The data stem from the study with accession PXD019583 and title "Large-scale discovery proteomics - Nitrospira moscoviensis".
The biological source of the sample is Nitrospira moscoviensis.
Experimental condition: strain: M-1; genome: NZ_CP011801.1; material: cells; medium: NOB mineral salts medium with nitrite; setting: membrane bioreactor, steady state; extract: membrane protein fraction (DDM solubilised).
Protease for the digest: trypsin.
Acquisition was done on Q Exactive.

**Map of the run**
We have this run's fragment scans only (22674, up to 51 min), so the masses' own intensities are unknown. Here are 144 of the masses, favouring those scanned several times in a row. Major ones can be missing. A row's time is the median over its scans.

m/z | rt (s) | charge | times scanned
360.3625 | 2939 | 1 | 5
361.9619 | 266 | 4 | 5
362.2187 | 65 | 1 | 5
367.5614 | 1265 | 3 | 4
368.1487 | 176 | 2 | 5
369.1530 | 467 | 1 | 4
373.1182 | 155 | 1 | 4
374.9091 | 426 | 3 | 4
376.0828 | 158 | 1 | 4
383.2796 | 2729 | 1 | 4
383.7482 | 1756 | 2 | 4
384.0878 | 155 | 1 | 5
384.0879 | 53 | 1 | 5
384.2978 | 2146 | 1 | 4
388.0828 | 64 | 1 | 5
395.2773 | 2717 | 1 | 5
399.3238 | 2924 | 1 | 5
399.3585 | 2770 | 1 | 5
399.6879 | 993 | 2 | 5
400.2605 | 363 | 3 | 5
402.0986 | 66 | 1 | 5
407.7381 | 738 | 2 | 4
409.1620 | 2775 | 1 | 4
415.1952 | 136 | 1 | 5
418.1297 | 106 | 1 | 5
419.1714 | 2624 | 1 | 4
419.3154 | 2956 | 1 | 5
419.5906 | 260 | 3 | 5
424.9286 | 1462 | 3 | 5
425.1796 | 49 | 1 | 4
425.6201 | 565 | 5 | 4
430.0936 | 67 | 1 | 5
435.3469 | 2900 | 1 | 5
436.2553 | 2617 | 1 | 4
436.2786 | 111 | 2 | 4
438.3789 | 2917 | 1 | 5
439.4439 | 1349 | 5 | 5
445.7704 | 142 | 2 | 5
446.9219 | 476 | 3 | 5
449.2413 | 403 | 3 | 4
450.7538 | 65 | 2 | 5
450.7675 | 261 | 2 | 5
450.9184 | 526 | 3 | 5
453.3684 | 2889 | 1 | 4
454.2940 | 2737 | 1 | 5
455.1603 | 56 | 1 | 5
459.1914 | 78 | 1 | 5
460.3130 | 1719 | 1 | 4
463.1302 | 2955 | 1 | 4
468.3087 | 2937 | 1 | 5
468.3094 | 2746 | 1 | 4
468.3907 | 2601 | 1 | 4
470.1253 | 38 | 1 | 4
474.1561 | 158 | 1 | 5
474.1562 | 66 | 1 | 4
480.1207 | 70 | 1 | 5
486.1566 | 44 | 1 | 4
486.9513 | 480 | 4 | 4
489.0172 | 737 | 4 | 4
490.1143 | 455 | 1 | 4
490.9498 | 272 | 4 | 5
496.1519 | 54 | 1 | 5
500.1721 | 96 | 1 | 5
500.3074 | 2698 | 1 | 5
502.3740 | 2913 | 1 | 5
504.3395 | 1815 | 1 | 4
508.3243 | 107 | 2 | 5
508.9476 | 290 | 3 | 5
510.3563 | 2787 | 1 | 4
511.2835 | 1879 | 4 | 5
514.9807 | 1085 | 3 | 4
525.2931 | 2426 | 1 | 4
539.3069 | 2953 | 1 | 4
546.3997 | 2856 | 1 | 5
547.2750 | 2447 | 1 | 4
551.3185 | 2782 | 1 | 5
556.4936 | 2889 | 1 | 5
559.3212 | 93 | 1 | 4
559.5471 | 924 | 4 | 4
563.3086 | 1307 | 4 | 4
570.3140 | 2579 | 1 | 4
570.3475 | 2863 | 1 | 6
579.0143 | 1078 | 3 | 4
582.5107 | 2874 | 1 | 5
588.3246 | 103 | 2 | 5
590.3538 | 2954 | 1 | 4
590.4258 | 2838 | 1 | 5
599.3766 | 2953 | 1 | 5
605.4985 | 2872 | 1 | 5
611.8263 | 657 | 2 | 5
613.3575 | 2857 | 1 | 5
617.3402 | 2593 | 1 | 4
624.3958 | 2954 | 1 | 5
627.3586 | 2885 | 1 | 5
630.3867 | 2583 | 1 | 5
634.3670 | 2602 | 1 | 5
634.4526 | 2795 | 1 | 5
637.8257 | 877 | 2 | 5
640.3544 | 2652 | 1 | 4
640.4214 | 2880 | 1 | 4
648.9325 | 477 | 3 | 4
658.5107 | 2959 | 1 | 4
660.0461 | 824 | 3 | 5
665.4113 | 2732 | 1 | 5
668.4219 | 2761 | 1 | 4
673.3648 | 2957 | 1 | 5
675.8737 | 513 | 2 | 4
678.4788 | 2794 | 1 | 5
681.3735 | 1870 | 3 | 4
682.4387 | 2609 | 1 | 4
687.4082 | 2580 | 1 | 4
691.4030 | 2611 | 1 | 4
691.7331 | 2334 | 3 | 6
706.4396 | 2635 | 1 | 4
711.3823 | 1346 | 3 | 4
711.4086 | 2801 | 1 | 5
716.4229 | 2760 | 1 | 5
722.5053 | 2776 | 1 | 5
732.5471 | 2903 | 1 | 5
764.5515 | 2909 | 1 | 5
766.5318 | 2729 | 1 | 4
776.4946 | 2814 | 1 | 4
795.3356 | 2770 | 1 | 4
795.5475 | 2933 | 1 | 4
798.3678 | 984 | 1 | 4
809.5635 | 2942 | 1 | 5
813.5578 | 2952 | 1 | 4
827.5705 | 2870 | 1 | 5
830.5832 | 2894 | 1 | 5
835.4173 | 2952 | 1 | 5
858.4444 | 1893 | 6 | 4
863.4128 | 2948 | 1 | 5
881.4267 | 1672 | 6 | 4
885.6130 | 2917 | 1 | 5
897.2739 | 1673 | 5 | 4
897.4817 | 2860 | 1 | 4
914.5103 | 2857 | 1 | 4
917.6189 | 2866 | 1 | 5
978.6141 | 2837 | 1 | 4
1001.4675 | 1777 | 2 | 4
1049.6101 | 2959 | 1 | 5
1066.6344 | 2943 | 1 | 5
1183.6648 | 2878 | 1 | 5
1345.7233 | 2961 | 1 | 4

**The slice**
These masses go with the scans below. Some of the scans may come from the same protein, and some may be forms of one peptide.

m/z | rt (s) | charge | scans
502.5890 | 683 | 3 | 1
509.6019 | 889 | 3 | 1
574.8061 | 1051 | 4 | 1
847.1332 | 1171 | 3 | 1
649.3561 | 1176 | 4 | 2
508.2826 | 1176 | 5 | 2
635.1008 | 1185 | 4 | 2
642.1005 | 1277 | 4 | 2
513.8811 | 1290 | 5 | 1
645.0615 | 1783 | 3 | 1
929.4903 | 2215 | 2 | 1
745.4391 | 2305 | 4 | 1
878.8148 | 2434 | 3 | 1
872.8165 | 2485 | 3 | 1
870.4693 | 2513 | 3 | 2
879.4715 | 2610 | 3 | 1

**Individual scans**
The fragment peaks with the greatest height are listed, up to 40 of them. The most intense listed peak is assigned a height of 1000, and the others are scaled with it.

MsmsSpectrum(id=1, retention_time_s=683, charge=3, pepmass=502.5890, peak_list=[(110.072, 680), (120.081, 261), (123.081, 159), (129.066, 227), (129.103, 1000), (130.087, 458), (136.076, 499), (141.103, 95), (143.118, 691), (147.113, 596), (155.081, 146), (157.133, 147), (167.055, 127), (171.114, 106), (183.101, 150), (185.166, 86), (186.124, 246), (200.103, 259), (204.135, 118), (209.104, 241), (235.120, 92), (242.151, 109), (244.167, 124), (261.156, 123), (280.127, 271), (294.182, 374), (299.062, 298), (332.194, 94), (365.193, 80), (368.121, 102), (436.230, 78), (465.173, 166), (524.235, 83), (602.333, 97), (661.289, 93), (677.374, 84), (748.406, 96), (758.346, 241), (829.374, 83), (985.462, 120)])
Peptide candidates:
#1 AGAIAHGVAPHDDFK [0.99]
Source protein: Appr-1-p processing enzyme family protein (NITMOv2_0033, A0A0K2G7B8)
Explained peaks: 129.103: y1-H2O; 143.118: internal VA-CO; 110.072: imm. H; 147.113: y1; 130.087: y1-NH3; 294.182: y2; 120.081: imm. F; 200.103: b3; 209.104: internal AH; 758.346: y6; 129.066: b2; 465.173: internal PHDD; 985.462: y9; 242.151: internal GAI; 171.114: internal VA; 368.121: internal HDD; 748.406: b9; 661.289: y5; 235.120: internal PH; 677.374: b8; 524.235: y4; 829.374: y7; 365.193: internal AHGV

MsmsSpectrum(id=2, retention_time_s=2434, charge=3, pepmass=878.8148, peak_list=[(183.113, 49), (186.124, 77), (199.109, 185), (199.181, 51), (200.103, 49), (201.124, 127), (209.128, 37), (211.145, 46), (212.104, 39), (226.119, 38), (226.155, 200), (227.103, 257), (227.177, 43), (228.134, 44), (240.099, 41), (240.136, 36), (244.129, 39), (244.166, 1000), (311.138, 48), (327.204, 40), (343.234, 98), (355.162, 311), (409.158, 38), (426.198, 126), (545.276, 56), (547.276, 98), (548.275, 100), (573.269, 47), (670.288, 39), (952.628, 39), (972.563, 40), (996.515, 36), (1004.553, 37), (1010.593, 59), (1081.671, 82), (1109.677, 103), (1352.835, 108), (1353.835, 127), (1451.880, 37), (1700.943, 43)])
Peptide candidates:
#1 VTPEQAFNM[+15.9949]FVSALEVARLAVVPK as its M+2 isotope [0.60]
#2 VTPEQAFN[+0.9840]M[+15.9949]FVSALEVARLAVVPK as its M+1 isotope [0.25]
The extra dalton could be deamidation or an isotope peak.
Source protein: Putative general secretion pathway protein D (NITMOv2_4575, A0A0K2GJ26)
Explained peaks for the first candidate: 244.166: y2; 355.162: internal PEQ; 226.155: y2-H2O; 1353.835: y13 isotope; 201.124: b2; 426.198: internal PEQA; 1352.835: y13; 343.234: y3; 1081.671: y10; 183.113: b2-H2O; 573.269: internal PEQAF; 952.628: y9; 1451.880: y14

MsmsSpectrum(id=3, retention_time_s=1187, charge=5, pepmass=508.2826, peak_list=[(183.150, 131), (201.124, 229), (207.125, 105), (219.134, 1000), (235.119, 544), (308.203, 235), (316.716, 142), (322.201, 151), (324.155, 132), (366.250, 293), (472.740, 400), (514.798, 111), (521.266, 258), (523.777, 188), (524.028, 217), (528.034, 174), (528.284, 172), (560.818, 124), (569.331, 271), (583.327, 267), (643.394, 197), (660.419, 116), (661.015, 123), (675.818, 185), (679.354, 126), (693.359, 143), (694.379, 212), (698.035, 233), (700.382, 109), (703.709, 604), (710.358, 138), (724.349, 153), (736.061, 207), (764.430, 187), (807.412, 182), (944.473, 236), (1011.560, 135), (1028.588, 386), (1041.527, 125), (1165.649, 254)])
Peptide candidates:
#1 KLRVYVGPDHPHQAQRPEPISL [0.90]
Source protein: Large ribosomal subunit protein uL13 (rplM, A0A0K2GC42)
Explained peaks: 219.134: y2; 703.709: b18³⁺; 235.119: internal HP; 1028.588: b9; 583.327: b10²⁺; 1165.649: b10; 201.124: y2-H2O; 736.061: b19³⁺; 643.394: b5-NH3; 322.201: b5-NH3²⁺; 1011.560: b9-NH3; 324.155: internal PEP; 660.419: b5; 514.798: b9²⁺; 700.382: b12²⁺; 207.125: internal HP-CO

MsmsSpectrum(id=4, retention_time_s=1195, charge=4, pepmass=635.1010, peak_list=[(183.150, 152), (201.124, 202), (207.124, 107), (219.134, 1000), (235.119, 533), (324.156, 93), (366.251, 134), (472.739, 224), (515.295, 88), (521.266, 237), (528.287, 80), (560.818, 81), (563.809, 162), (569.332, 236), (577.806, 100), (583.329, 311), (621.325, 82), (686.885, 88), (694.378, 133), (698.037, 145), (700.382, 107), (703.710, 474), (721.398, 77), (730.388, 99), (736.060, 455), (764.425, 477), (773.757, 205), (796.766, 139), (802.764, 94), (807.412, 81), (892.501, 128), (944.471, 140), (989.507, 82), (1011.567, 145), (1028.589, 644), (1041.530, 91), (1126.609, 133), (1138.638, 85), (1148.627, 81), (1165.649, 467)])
Same neutral mass as scan 3, in a different charge state and at about the same time. Shared peaks include scan 3's b9, b10, b10²⁺, b12²⁺, b18³⁺, b19³⁺ and y2.
Peptide candidates:
#1 KLRVYVGPDHPHQAQRPEPISL [0.90]
Source protein: Large ribosomal subunit protein uL13 (rplM, A0A0K2GC42)
Explained peaks: 219.134: y2; 1028.589: b9; 235.119: internal HP; 703.710: b18³⁺; 1165.649: b10; 736.060: b19³⁺; 583.329: b10²⁺; 773.757: b20³⁺; 201.124: y2-H2O; 1011.567: b9-NH3; 700.382: b12²⁺; 207.124: internal HP-CO; 802.764: b21³⁺; 324.156: internal PEP; 1148.627: b10-NH3

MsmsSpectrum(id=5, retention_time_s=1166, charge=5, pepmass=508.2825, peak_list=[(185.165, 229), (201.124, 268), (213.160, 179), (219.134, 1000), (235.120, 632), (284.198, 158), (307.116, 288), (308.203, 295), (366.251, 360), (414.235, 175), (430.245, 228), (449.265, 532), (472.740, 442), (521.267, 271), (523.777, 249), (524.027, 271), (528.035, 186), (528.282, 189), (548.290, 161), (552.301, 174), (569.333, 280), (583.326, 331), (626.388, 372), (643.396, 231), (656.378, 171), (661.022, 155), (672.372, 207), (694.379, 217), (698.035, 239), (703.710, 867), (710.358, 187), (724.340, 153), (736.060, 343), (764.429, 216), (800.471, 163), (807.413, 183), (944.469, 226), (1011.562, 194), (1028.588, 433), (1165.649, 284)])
The same precursor as scan 3 and at about the same time. Recurring here: scan 3's b9, b10, b10²⁺, b18³⁺, b19³⁺ and y2.
Peptide candidates:
#1 KLRVYVGPDHPHQAQRPEPISL [0.60]
Source protein: Large ribosomal subunit protein uL13 (rplM, A0A0K2GC42), if the peptide is right
Explained peaks: 219.134: y2; 703.710: b18³⁺; 1028.588: b9; 736.060: b19³⁺; 583.326: b10²⁺; 1165.649: b10; 201.124: y2-H2O; 643.396: b5-NH3; 1011.562: b9-NH3

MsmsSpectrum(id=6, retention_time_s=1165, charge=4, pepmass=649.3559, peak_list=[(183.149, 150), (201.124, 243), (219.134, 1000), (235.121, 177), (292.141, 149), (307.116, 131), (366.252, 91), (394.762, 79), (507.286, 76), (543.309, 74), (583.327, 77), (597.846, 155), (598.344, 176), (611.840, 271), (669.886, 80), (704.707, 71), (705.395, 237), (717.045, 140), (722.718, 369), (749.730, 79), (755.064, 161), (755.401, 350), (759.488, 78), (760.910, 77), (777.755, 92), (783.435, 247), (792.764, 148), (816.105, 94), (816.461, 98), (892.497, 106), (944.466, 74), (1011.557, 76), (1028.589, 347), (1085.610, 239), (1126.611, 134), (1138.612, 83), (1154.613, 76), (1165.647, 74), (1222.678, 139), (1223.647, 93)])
Peptide candidates:
#1 KLRVYVGPD[+57.0215]HPHQAQRPEPISL [0.25]
#2 K[+57.0215]LRVYVGPDHPHQAQRPEPISL [0.05]
The peaks do not settle the modification site.
Source protein: Large ribosomal subunit protein uL13 (rplM, A0A0K2GC42), if the peptide is right
Explained peaks for the first candidate: 219.134: y2; 722.718: b18³⁺; 755.401: y13²⁺; 611.840: b10²⁺; 201.124: y2-H2O; 1085.610: b9; 235.121: internal HP; 755.064: b19³⁺; 792.764: b20³⁺; 1222.678: b10; 1223.647: b21-NH3²⁺; 1138.612: y10; 759.488: b6; 543.309: b9²⁺

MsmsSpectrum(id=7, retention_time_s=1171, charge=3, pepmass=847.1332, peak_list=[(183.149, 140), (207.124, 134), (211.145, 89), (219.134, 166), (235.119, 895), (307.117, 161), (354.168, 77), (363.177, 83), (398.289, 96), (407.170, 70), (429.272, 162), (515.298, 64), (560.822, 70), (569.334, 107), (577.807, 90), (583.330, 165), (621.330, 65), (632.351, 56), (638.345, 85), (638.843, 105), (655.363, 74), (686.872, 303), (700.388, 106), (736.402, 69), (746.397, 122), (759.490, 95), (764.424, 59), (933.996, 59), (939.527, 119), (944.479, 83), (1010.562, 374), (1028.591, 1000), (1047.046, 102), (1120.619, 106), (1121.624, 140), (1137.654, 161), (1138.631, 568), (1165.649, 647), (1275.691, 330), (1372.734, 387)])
Peptide candidates:
#1 KLRVYVGPDHPHQAQRPEPISL as its M+2 isotope [0.99]
Source protein: Large ribosomal subunit protein uL13 (rplM, A0A0K2GC42)
Explained peaks: 1028.591: b9; 235.119: internal HP; 1165.649: b10; 1138.631: y10; 1372.734: y12; 1010.562: y9; 1275.691: y11; 686.872: y12²⁺; 219.134: y2; 583.330: b10²⁺; 429.272: y4; 1137.654: a10; 183.149: internal PI-CO; 1121.624: y10-H2O isotope; 207.124: internal HP-CO; 746.397: y13-H2O²⁺; 939.527: y8; 1120.619: y10-H2O; 700.388: b12²⁺; 638.843: y11²⁺ isotope; 398.289: b3; 759.490: b6; 211.145: internal PI; 638.345: y11²⁺; 363.177: internal PHQ; 655.363: y6; 407.170: internal GPDH

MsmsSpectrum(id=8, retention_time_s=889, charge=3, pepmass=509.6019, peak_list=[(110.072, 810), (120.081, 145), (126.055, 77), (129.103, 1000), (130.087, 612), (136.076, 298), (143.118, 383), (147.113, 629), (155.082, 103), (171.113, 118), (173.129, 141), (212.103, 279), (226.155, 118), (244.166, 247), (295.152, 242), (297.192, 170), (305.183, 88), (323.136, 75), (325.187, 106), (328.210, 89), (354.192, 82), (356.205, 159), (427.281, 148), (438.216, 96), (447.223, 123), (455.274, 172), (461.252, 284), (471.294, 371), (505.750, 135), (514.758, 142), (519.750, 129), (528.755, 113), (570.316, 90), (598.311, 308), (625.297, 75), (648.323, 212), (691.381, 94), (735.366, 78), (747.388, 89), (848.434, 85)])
Peptide candidates:
#1 [+27.9949]-LYRHHTGYPGGLK [0.85]
Source protein: Large ribosomal subunit protein uL13 (rplM, A0A0K2GC42)
Explained peaks: 129.103: y1-H2O; 110.072: imm. H; 147.113: y1; 130.087: y1-NH3; 143.118: internal GL-CO; 471.294: y5; 598.311: b4; 136.076: imm. Y; 461.252: b3; 212.103: internal PGG; 519.750: b8-H2O²⁺; 447.223: b7²⁺; 171.113: internal GL; 528.755: b8²⁺; 325.187: internal PGGL; 155.082: internal PG; 438.216: b7-H2O²⁺; 691.381: y7; 570.316: a4; 735.366: b5; 625.297: b11-H2O²⁺

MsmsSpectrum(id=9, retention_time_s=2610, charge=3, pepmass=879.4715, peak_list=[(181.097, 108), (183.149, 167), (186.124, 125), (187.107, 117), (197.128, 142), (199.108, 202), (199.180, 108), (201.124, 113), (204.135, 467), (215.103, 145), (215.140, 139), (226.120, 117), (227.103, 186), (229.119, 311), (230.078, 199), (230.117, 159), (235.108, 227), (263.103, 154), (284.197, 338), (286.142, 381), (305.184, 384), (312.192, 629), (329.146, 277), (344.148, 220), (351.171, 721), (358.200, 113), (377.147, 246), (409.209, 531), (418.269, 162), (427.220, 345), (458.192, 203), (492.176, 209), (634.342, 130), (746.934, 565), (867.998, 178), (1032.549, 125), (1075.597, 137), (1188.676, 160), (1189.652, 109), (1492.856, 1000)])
Peptide candidates:
#1 [+27.9949]-IGLDFNDVEIPVFVRFISELTGK [0.40]
Source protein: Putative general secretion pathway protein D (NITMOv2_4575, A0A0K2GJ26), if the peptide is right
Explained peaks: 1492.856: y13; 312.192: b3; 746.934: y13²⁺; 409.209: b4-H2O; 204.135: y2; 305.184: y3; 286.142: internal GLD; 427.220: b4; 284.197: a3; 229.119: internal LD; 329.146: internal NDV; 377.147: internal DFN; 235.108: internal DF-CO; 344.148: internal DVE; 492.176: internal DFND; 458.192: internal NDVE; 199.108: b2; 230.078: internal ND; 867.998: y15²⁺; 418.269: y4; 263.103: internal DF; 215.103: internal DV; 197.128: internal PV; 215.140: internal LT; 634.342: y6; 186.124: y2-H2O; 187.107: y2-NH3; 201.124: y4-NH3²⁺; 181.097: b2-H2O

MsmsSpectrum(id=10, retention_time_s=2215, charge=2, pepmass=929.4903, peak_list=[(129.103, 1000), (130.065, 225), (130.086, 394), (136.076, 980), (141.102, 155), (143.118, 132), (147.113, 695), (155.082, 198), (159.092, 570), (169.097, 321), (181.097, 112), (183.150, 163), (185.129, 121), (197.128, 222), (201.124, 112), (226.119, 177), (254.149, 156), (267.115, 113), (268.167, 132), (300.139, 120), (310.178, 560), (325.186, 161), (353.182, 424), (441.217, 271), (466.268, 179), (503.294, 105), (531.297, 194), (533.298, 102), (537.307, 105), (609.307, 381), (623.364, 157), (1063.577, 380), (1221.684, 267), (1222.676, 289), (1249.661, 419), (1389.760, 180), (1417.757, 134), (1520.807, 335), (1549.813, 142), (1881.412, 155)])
Peptide candidates:
#1 [-17.0265]-QGLALALREQWPAMYK [0.99]
Source protein: Appr-1-p processing enzyme family protein (NITMOv2_0033, A0A0K2G7B8)
Explained peaks: 129.103: y1-H2O; 136.076: imm. Y; 147.113: y1; 159.092: imm. W; 310.178: y2; 353.182: b4; 1249.661: b11; 130.086: y1-NH3; 609.307: y5; 1063.577: b10; 169.097: internal PA; 441.217: y3; 1389.760: a13; 466.268: b5; 325.186: a4; 254.149: a3; 141.102: internal PA-CO; 1417.757: b13; 185.129: internal LA; 300.139: internal PAM; 537.307: b6

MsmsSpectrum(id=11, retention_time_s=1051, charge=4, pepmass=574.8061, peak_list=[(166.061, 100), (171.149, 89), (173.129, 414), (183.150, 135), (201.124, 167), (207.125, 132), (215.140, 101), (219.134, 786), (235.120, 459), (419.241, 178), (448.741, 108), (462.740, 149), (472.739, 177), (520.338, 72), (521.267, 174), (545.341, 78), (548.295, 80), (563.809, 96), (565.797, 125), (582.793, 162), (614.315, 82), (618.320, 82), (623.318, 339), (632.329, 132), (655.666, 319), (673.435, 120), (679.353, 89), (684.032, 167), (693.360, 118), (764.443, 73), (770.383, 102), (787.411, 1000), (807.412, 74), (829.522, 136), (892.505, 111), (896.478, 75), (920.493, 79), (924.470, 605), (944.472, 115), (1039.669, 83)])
Relative to scan 4, this peptide measures about 241.18 Da lighter. The peaks in common include that scan's y2. Moved by the same mass, divided by the ion's charge: scan 4's b9 to 787.411 (b7 here), b10 to 924.470 (b8 here), b10²⁺ to 462.740 (b8²⁺ here), b18³⁺ to 623.318 (b16³⁺ here), b19³⁺ to 655.666 (b17³⁺ here).
Peptide candidates:
#1 RVYVGPDHPHQAQRPEPISL [0.90]
Source protein: Large ribosomal subunit protein uL13 (rplM, A0A0K2GC42)
Explained peaks: 787.411: b7; 219.134: y2; 924.470: b8; 235.120: internal HP; 623.318: b16³⁺; 655.666: b17³⁺; 419.241: b3; 201.124: y2-H2O; 462.740: b8²⁺; 207.125: internal HP-CO; 693.360: b18³⁺; 770.383: b7-NH3; 896.478: a8

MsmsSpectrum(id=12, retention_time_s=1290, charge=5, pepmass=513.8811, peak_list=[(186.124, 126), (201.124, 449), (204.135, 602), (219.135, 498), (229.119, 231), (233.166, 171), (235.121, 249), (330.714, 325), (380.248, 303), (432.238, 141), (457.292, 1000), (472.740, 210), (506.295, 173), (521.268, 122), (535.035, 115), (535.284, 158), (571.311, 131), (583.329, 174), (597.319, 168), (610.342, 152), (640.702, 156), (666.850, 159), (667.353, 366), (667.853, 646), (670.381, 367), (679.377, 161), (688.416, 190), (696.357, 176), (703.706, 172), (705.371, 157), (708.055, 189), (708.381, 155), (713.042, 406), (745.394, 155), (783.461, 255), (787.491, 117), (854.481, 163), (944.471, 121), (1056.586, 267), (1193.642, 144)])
Peptide candidates:
#1 [+27.9949]-KLRVYVGPDHPHQAQRPEPISL [0.30]
Source protein: Large ribosomal subunit protein uL13 (rplM, A0A0K2GC42), if the peptide is right
Explained peaks: 219.135: y2; 201.124: y2-H2O; 713.042: b18³⁺; 1056.586: b9; 688.416: b5; 705.371: b12-H2O²⁺; 745.394: b19³⁺; 1193.642: b10; 787.491: b6

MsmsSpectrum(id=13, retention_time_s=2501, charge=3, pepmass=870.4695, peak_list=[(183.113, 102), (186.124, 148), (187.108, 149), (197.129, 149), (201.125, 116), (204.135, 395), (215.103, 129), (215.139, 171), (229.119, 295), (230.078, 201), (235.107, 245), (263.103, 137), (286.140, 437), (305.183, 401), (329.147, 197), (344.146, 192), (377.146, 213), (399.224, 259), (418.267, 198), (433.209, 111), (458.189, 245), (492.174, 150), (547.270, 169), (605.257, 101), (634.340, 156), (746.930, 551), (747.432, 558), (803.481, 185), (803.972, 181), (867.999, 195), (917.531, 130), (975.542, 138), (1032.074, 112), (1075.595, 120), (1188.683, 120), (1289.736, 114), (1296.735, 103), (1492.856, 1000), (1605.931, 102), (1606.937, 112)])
Peptide candidates:
#1 IGLDFNDVEIPVFVRFISELTGK as its M+1 isotope [0.45]
#2 IGLDFN[+0.9840]DVEIPVFVRFISELTGK [0.40]
The extra dalton could be deamidation or an isotope peak.
Source protein: Putative general secretion pathway protein D (NITMOv2_4575, A0A0K2GJ26)
Explained peaks for the first candidate: 1492.856: y13; 747.432: y7; 746.930: y13²⁺; 286.140: internal GLD; 305.183: y3; 204.135: y2; 229.119: internal LD; 399.224: b4; 235.107: internal DF-CO; 458.189: internal NDVE; 377.146: internal DFN; 230.078: internal ND; 418.267: y4; 329.147: internal NDV; 867.999: y15²⁺; 344.146: internal DVE; 803.481: y14²⁺; 215.139: internal LT; 634.340: y6; 492.174: internal DFND; 187.108: y2-NH3; 197.129: internal PV; 186.124: y2-H2O; 263.103: internal DF; 917.531: y16²⁺; 215.103: internal DV; 201.125: y4-NH3²⁺; 1606.937: y14 isotope; 1032.074: y18²⁺; 433.209: internal GLDF; 1296.735: y11; 1605.931: y14

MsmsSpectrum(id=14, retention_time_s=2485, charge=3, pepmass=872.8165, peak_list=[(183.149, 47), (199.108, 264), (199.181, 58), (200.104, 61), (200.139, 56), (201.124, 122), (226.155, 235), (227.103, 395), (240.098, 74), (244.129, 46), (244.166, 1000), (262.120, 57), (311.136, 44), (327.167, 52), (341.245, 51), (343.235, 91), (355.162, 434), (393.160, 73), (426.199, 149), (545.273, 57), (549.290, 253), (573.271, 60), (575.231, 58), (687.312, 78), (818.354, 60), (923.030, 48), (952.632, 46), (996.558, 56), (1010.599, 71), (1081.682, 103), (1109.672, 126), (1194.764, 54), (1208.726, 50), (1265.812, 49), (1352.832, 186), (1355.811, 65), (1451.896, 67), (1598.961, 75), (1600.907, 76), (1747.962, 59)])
Peptide candidates:
#1 VTPEQAFNMFVSALEVARLAVVPK [0.90]
Source protein: Putative general secretion pathway protein D (NITMOv2_4575, A0A0K2GJ26)
Explained peaks: 244.166: y2; 355.162: internal PEQ; 226.155: y2-H2O; 1352.832: y13; 426.199: internal PEQA; 201.124: b2; 1081.682: y10; 343.235: y3; 687.312: internal PEQAFN; 1598.961: y15; 393.160: internal FNM; 1451.896: y14; 573.271: internal PEQAF; 1194.764: y11; 952.632: y9

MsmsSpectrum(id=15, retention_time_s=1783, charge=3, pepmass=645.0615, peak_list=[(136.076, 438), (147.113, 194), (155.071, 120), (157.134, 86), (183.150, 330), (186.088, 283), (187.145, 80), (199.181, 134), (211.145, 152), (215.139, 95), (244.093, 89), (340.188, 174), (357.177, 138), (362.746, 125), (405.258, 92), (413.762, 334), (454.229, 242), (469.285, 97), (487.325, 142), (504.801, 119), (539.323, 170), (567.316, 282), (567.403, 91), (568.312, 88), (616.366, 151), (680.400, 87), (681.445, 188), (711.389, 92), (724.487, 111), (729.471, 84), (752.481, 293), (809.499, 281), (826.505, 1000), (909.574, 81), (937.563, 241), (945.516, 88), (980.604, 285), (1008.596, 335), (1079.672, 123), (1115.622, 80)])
Peptide candidates:
#1 IIRALGGAGQAVPIENLLK [0.99]
Source protein: Iron-sulfur cluster carrier protein (mrp, A0A0K2GD16)
Explained peaks: 826.505: y7; 1008.596: b11; 413.762: y7²⁺; 183.150: internal PI-CO; 752.481: b8; 980.604: a11; 186.088: internal GQ; 567.316: internal PIENL; 809.499: b9; 454.229: internal PIEN; 937.563: b10; 147.113: y1; 681.445: b7; 340.188: internal PIE; 211.145: internal PI; 616.366: y5; 487.325: y4; 357.177: internal IEN; 199.181: a2; 504.801: b11²⁺; 724.487: a8; 469.285: b10²⁺; 405.258: b9²⁺; 567.403: b5; 244.093: internal EN; 680.400: internal PIENLL; 187.145: y3²⁺

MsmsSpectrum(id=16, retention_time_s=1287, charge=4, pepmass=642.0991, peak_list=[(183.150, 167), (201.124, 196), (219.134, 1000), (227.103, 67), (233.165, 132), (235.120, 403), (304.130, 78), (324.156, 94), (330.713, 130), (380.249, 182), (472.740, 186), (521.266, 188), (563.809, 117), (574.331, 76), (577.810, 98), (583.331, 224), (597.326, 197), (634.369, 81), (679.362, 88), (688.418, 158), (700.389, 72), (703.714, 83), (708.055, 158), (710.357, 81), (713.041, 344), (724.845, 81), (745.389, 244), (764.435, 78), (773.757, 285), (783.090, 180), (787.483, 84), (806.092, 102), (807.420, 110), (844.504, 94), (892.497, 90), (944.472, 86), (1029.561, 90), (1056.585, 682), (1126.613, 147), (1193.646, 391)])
Peptide candidates:
#1 [+27.9949]-KLRVYVGPDHPHQAQRPEPISL [0.30]
Source protein: Large ribosomal subunit protein uL13 (rplM, A0A0K2GC42), if the peptide is right
Explained peaks: 219.134: y2; 1056.585: b9; 235.120: internal HP; 1193.646: b10; 713.041: b18³⁺; 745.389: b19³⁺; 597.326: b10²⁺; 201.124: y2-H2O; 783.090: b20³⁺; 688.418: b5; 844.504: b7; 324.156: internal PEP; 787.483: b6; 227.103: internal PE

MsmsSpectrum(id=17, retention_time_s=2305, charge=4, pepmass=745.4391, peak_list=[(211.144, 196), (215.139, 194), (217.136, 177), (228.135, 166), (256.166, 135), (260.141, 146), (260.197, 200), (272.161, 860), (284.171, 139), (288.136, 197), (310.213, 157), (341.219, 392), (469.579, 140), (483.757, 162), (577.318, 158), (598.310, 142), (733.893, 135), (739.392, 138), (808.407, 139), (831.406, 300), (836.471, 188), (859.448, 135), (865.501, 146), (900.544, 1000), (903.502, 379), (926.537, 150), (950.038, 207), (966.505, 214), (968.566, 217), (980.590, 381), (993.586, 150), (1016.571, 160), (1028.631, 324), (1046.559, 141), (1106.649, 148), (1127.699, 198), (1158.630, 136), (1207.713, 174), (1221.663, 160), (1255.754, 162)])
Peptide candidates:
#1 SLALPRLATGVGGLTWEQVKPLIESTLK as its M+1 isotope [0.90]
Source protein: Appr-1-p processing enzyme family protein (NITMOv2_0033, A0A0K2G7B8)
Explained peaks: 900.544: y8; 272.161: b3; 980.590: b10; 1028.631: y9; 950.038: y17²⁺; 260.197: y2; 1127.699: y10; 288.136: internal TW; 211.144: internal LP; 215.139: internal LT; 836.471: y14²⁺; 228.135: internal QV; 1255.754: y11; 577.318: y5; 926.537: y26³⁺; 260.141: internal TW-CO

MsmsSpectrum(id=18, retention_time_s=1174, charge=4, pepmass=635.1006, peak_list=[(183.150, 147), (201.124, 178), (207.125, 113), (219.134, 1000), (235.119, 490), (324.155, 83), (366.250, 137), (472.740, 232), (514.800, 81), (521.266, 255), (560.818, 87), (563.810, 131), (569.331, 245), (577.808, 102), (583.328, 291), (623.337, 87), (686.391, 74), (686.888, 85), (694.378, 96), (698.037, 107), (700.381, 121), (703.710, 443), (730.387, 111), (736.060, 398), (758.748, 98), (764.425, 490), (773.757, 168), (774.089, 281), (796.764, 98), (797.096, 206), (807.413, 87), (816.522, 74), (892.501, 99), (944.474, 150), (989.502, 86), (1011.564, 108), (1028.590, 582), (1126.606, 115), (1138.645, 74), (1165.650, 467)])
Same precursor as scan 4 and at about the same time. Recurring here: that scan's b9, b10, b10²⁺, b12²⁺, b18³⁺, b19³⁺, b20³⁺ and y2.
Peptide candidates:
#1 KLRVYVGPDHPHQAQRPEPISL [0.90]
Source protein: Large ribosomal subunit protein uL13 (rplM, A0A0K2GC42)
Explained peaks: 219.134: y2; 1028.590: b9; 235.119: internal HP; 1165.650: b10; 703.710: b18³⁺; 736.060: b19³⁺; 583.328: b10²⁺; 774.089: b20³⁺ isotope; 201.124: y2-H2O; 773.757: b20³⁺; 700.381: b12²⁺; 207.125: internal HP-CO; 1011.564: b9-NH3; 623.337: b11-NH3²⁺; 324.155: internal PEP; 514.800: b9²⁺

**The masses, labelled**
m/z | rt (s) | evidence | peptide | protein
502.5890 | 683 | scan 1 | AGAIAHGVAPHDDFK | Appr-1-p processing enzyme family protein (A0A0K2G7B8)
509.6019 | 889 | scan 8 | [+27.9949]-LYRHHTGYPGGLK | rplM
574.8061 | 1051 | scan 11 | RVYVGPDHPHQAQRPEPISL | rplM
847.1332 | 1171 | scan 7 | KLRVYVGPDHPHQAQRPEPISL as its M+2 isotope | rplM
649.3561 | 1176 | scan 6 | KLRVYVGPD[+57.0215]HPHQAQRPEPISL (only a guess) | rplM, if the peptide is right
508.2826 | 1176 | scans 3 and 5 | KLRVYVGPDHPHQAQRPEPISL | rplM
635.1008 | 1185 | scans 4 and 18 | KLRVYVGPDHPHQAQRPEPISL | rplM
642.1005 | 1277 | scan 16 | [+27.9949]-KLRVYVGPDHPHQAQRPEPISL (only a guess) | rplM, if the peptide is right
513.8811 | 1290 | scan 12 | [+27.9949]-KLRVYVGPDHPHQAQRPEPISL (only a guess) | rplM, if the peptide is right
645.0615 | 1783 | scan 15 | IIRALGGAGQAVPIENLLK | mrp
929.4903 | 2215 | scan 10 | [-17.0265]-QGLALALREQWPAMYK | Appr-1-p processing enzyme family protein (A0A0K2G7B8)
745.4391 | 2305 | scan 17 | SLALPRLATGVGGLTWEQVKPLIESTLK as its M+1 isotope | Appr-1-p processing enzyme family protein (A0A0K2G7B8)
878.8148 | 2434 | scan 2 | VTPEQAFNM[+15.9949]FVSALEVARLAVVPK as its M+2 isotope (uncertain) | Putative general secretion pathway protein D (A0A0K2GJ26)
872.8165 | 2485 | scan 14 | VTPEQAFNMFVSALEVARLAVVPK | Putative general secretion pathway protein D (A0A0K2GJ26)
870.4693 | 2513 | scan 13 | IGLDFNDVEIPVFVRFISELTGK as its M+1 isotope (uncertain) | Putative general secretion pathway protein D (A0A0K2GJ26)
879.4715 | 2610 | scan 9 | [+27.9949]-IGLDFNDVEIPVFVRFISELTGK (only a guess) | Putative general secretion pathway protein D (A0A0K2GJ26), if the peptide is right

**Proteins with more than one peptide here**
- Scans 1, 10 and 17: 3 peptides of Appr-1-p processing enzyme family protein (NITMOv2_0033, A0A0K2G7B8). These scans cover residues 14-44 and 113-140 of its 161 residues.
- Scans 2, 13 and 14: 2 peptides of Putative general secretion pathway protein D (NITMOv2_4575, A0A0K2GJ26). These scans cover residues 88-110 and 133-156 of its 567 residues. Scan 9 may belong here too.
- Scans 3, 4, 7, 8, 11 and 18: 3 peptides of Large ribosomal subunit protein uL13 (rplM, A0A0K2GC42). These scans cover residues 73-85 and 121-142 of its 142 residues. Scans 5, 6, 12 and 16 may belong here too.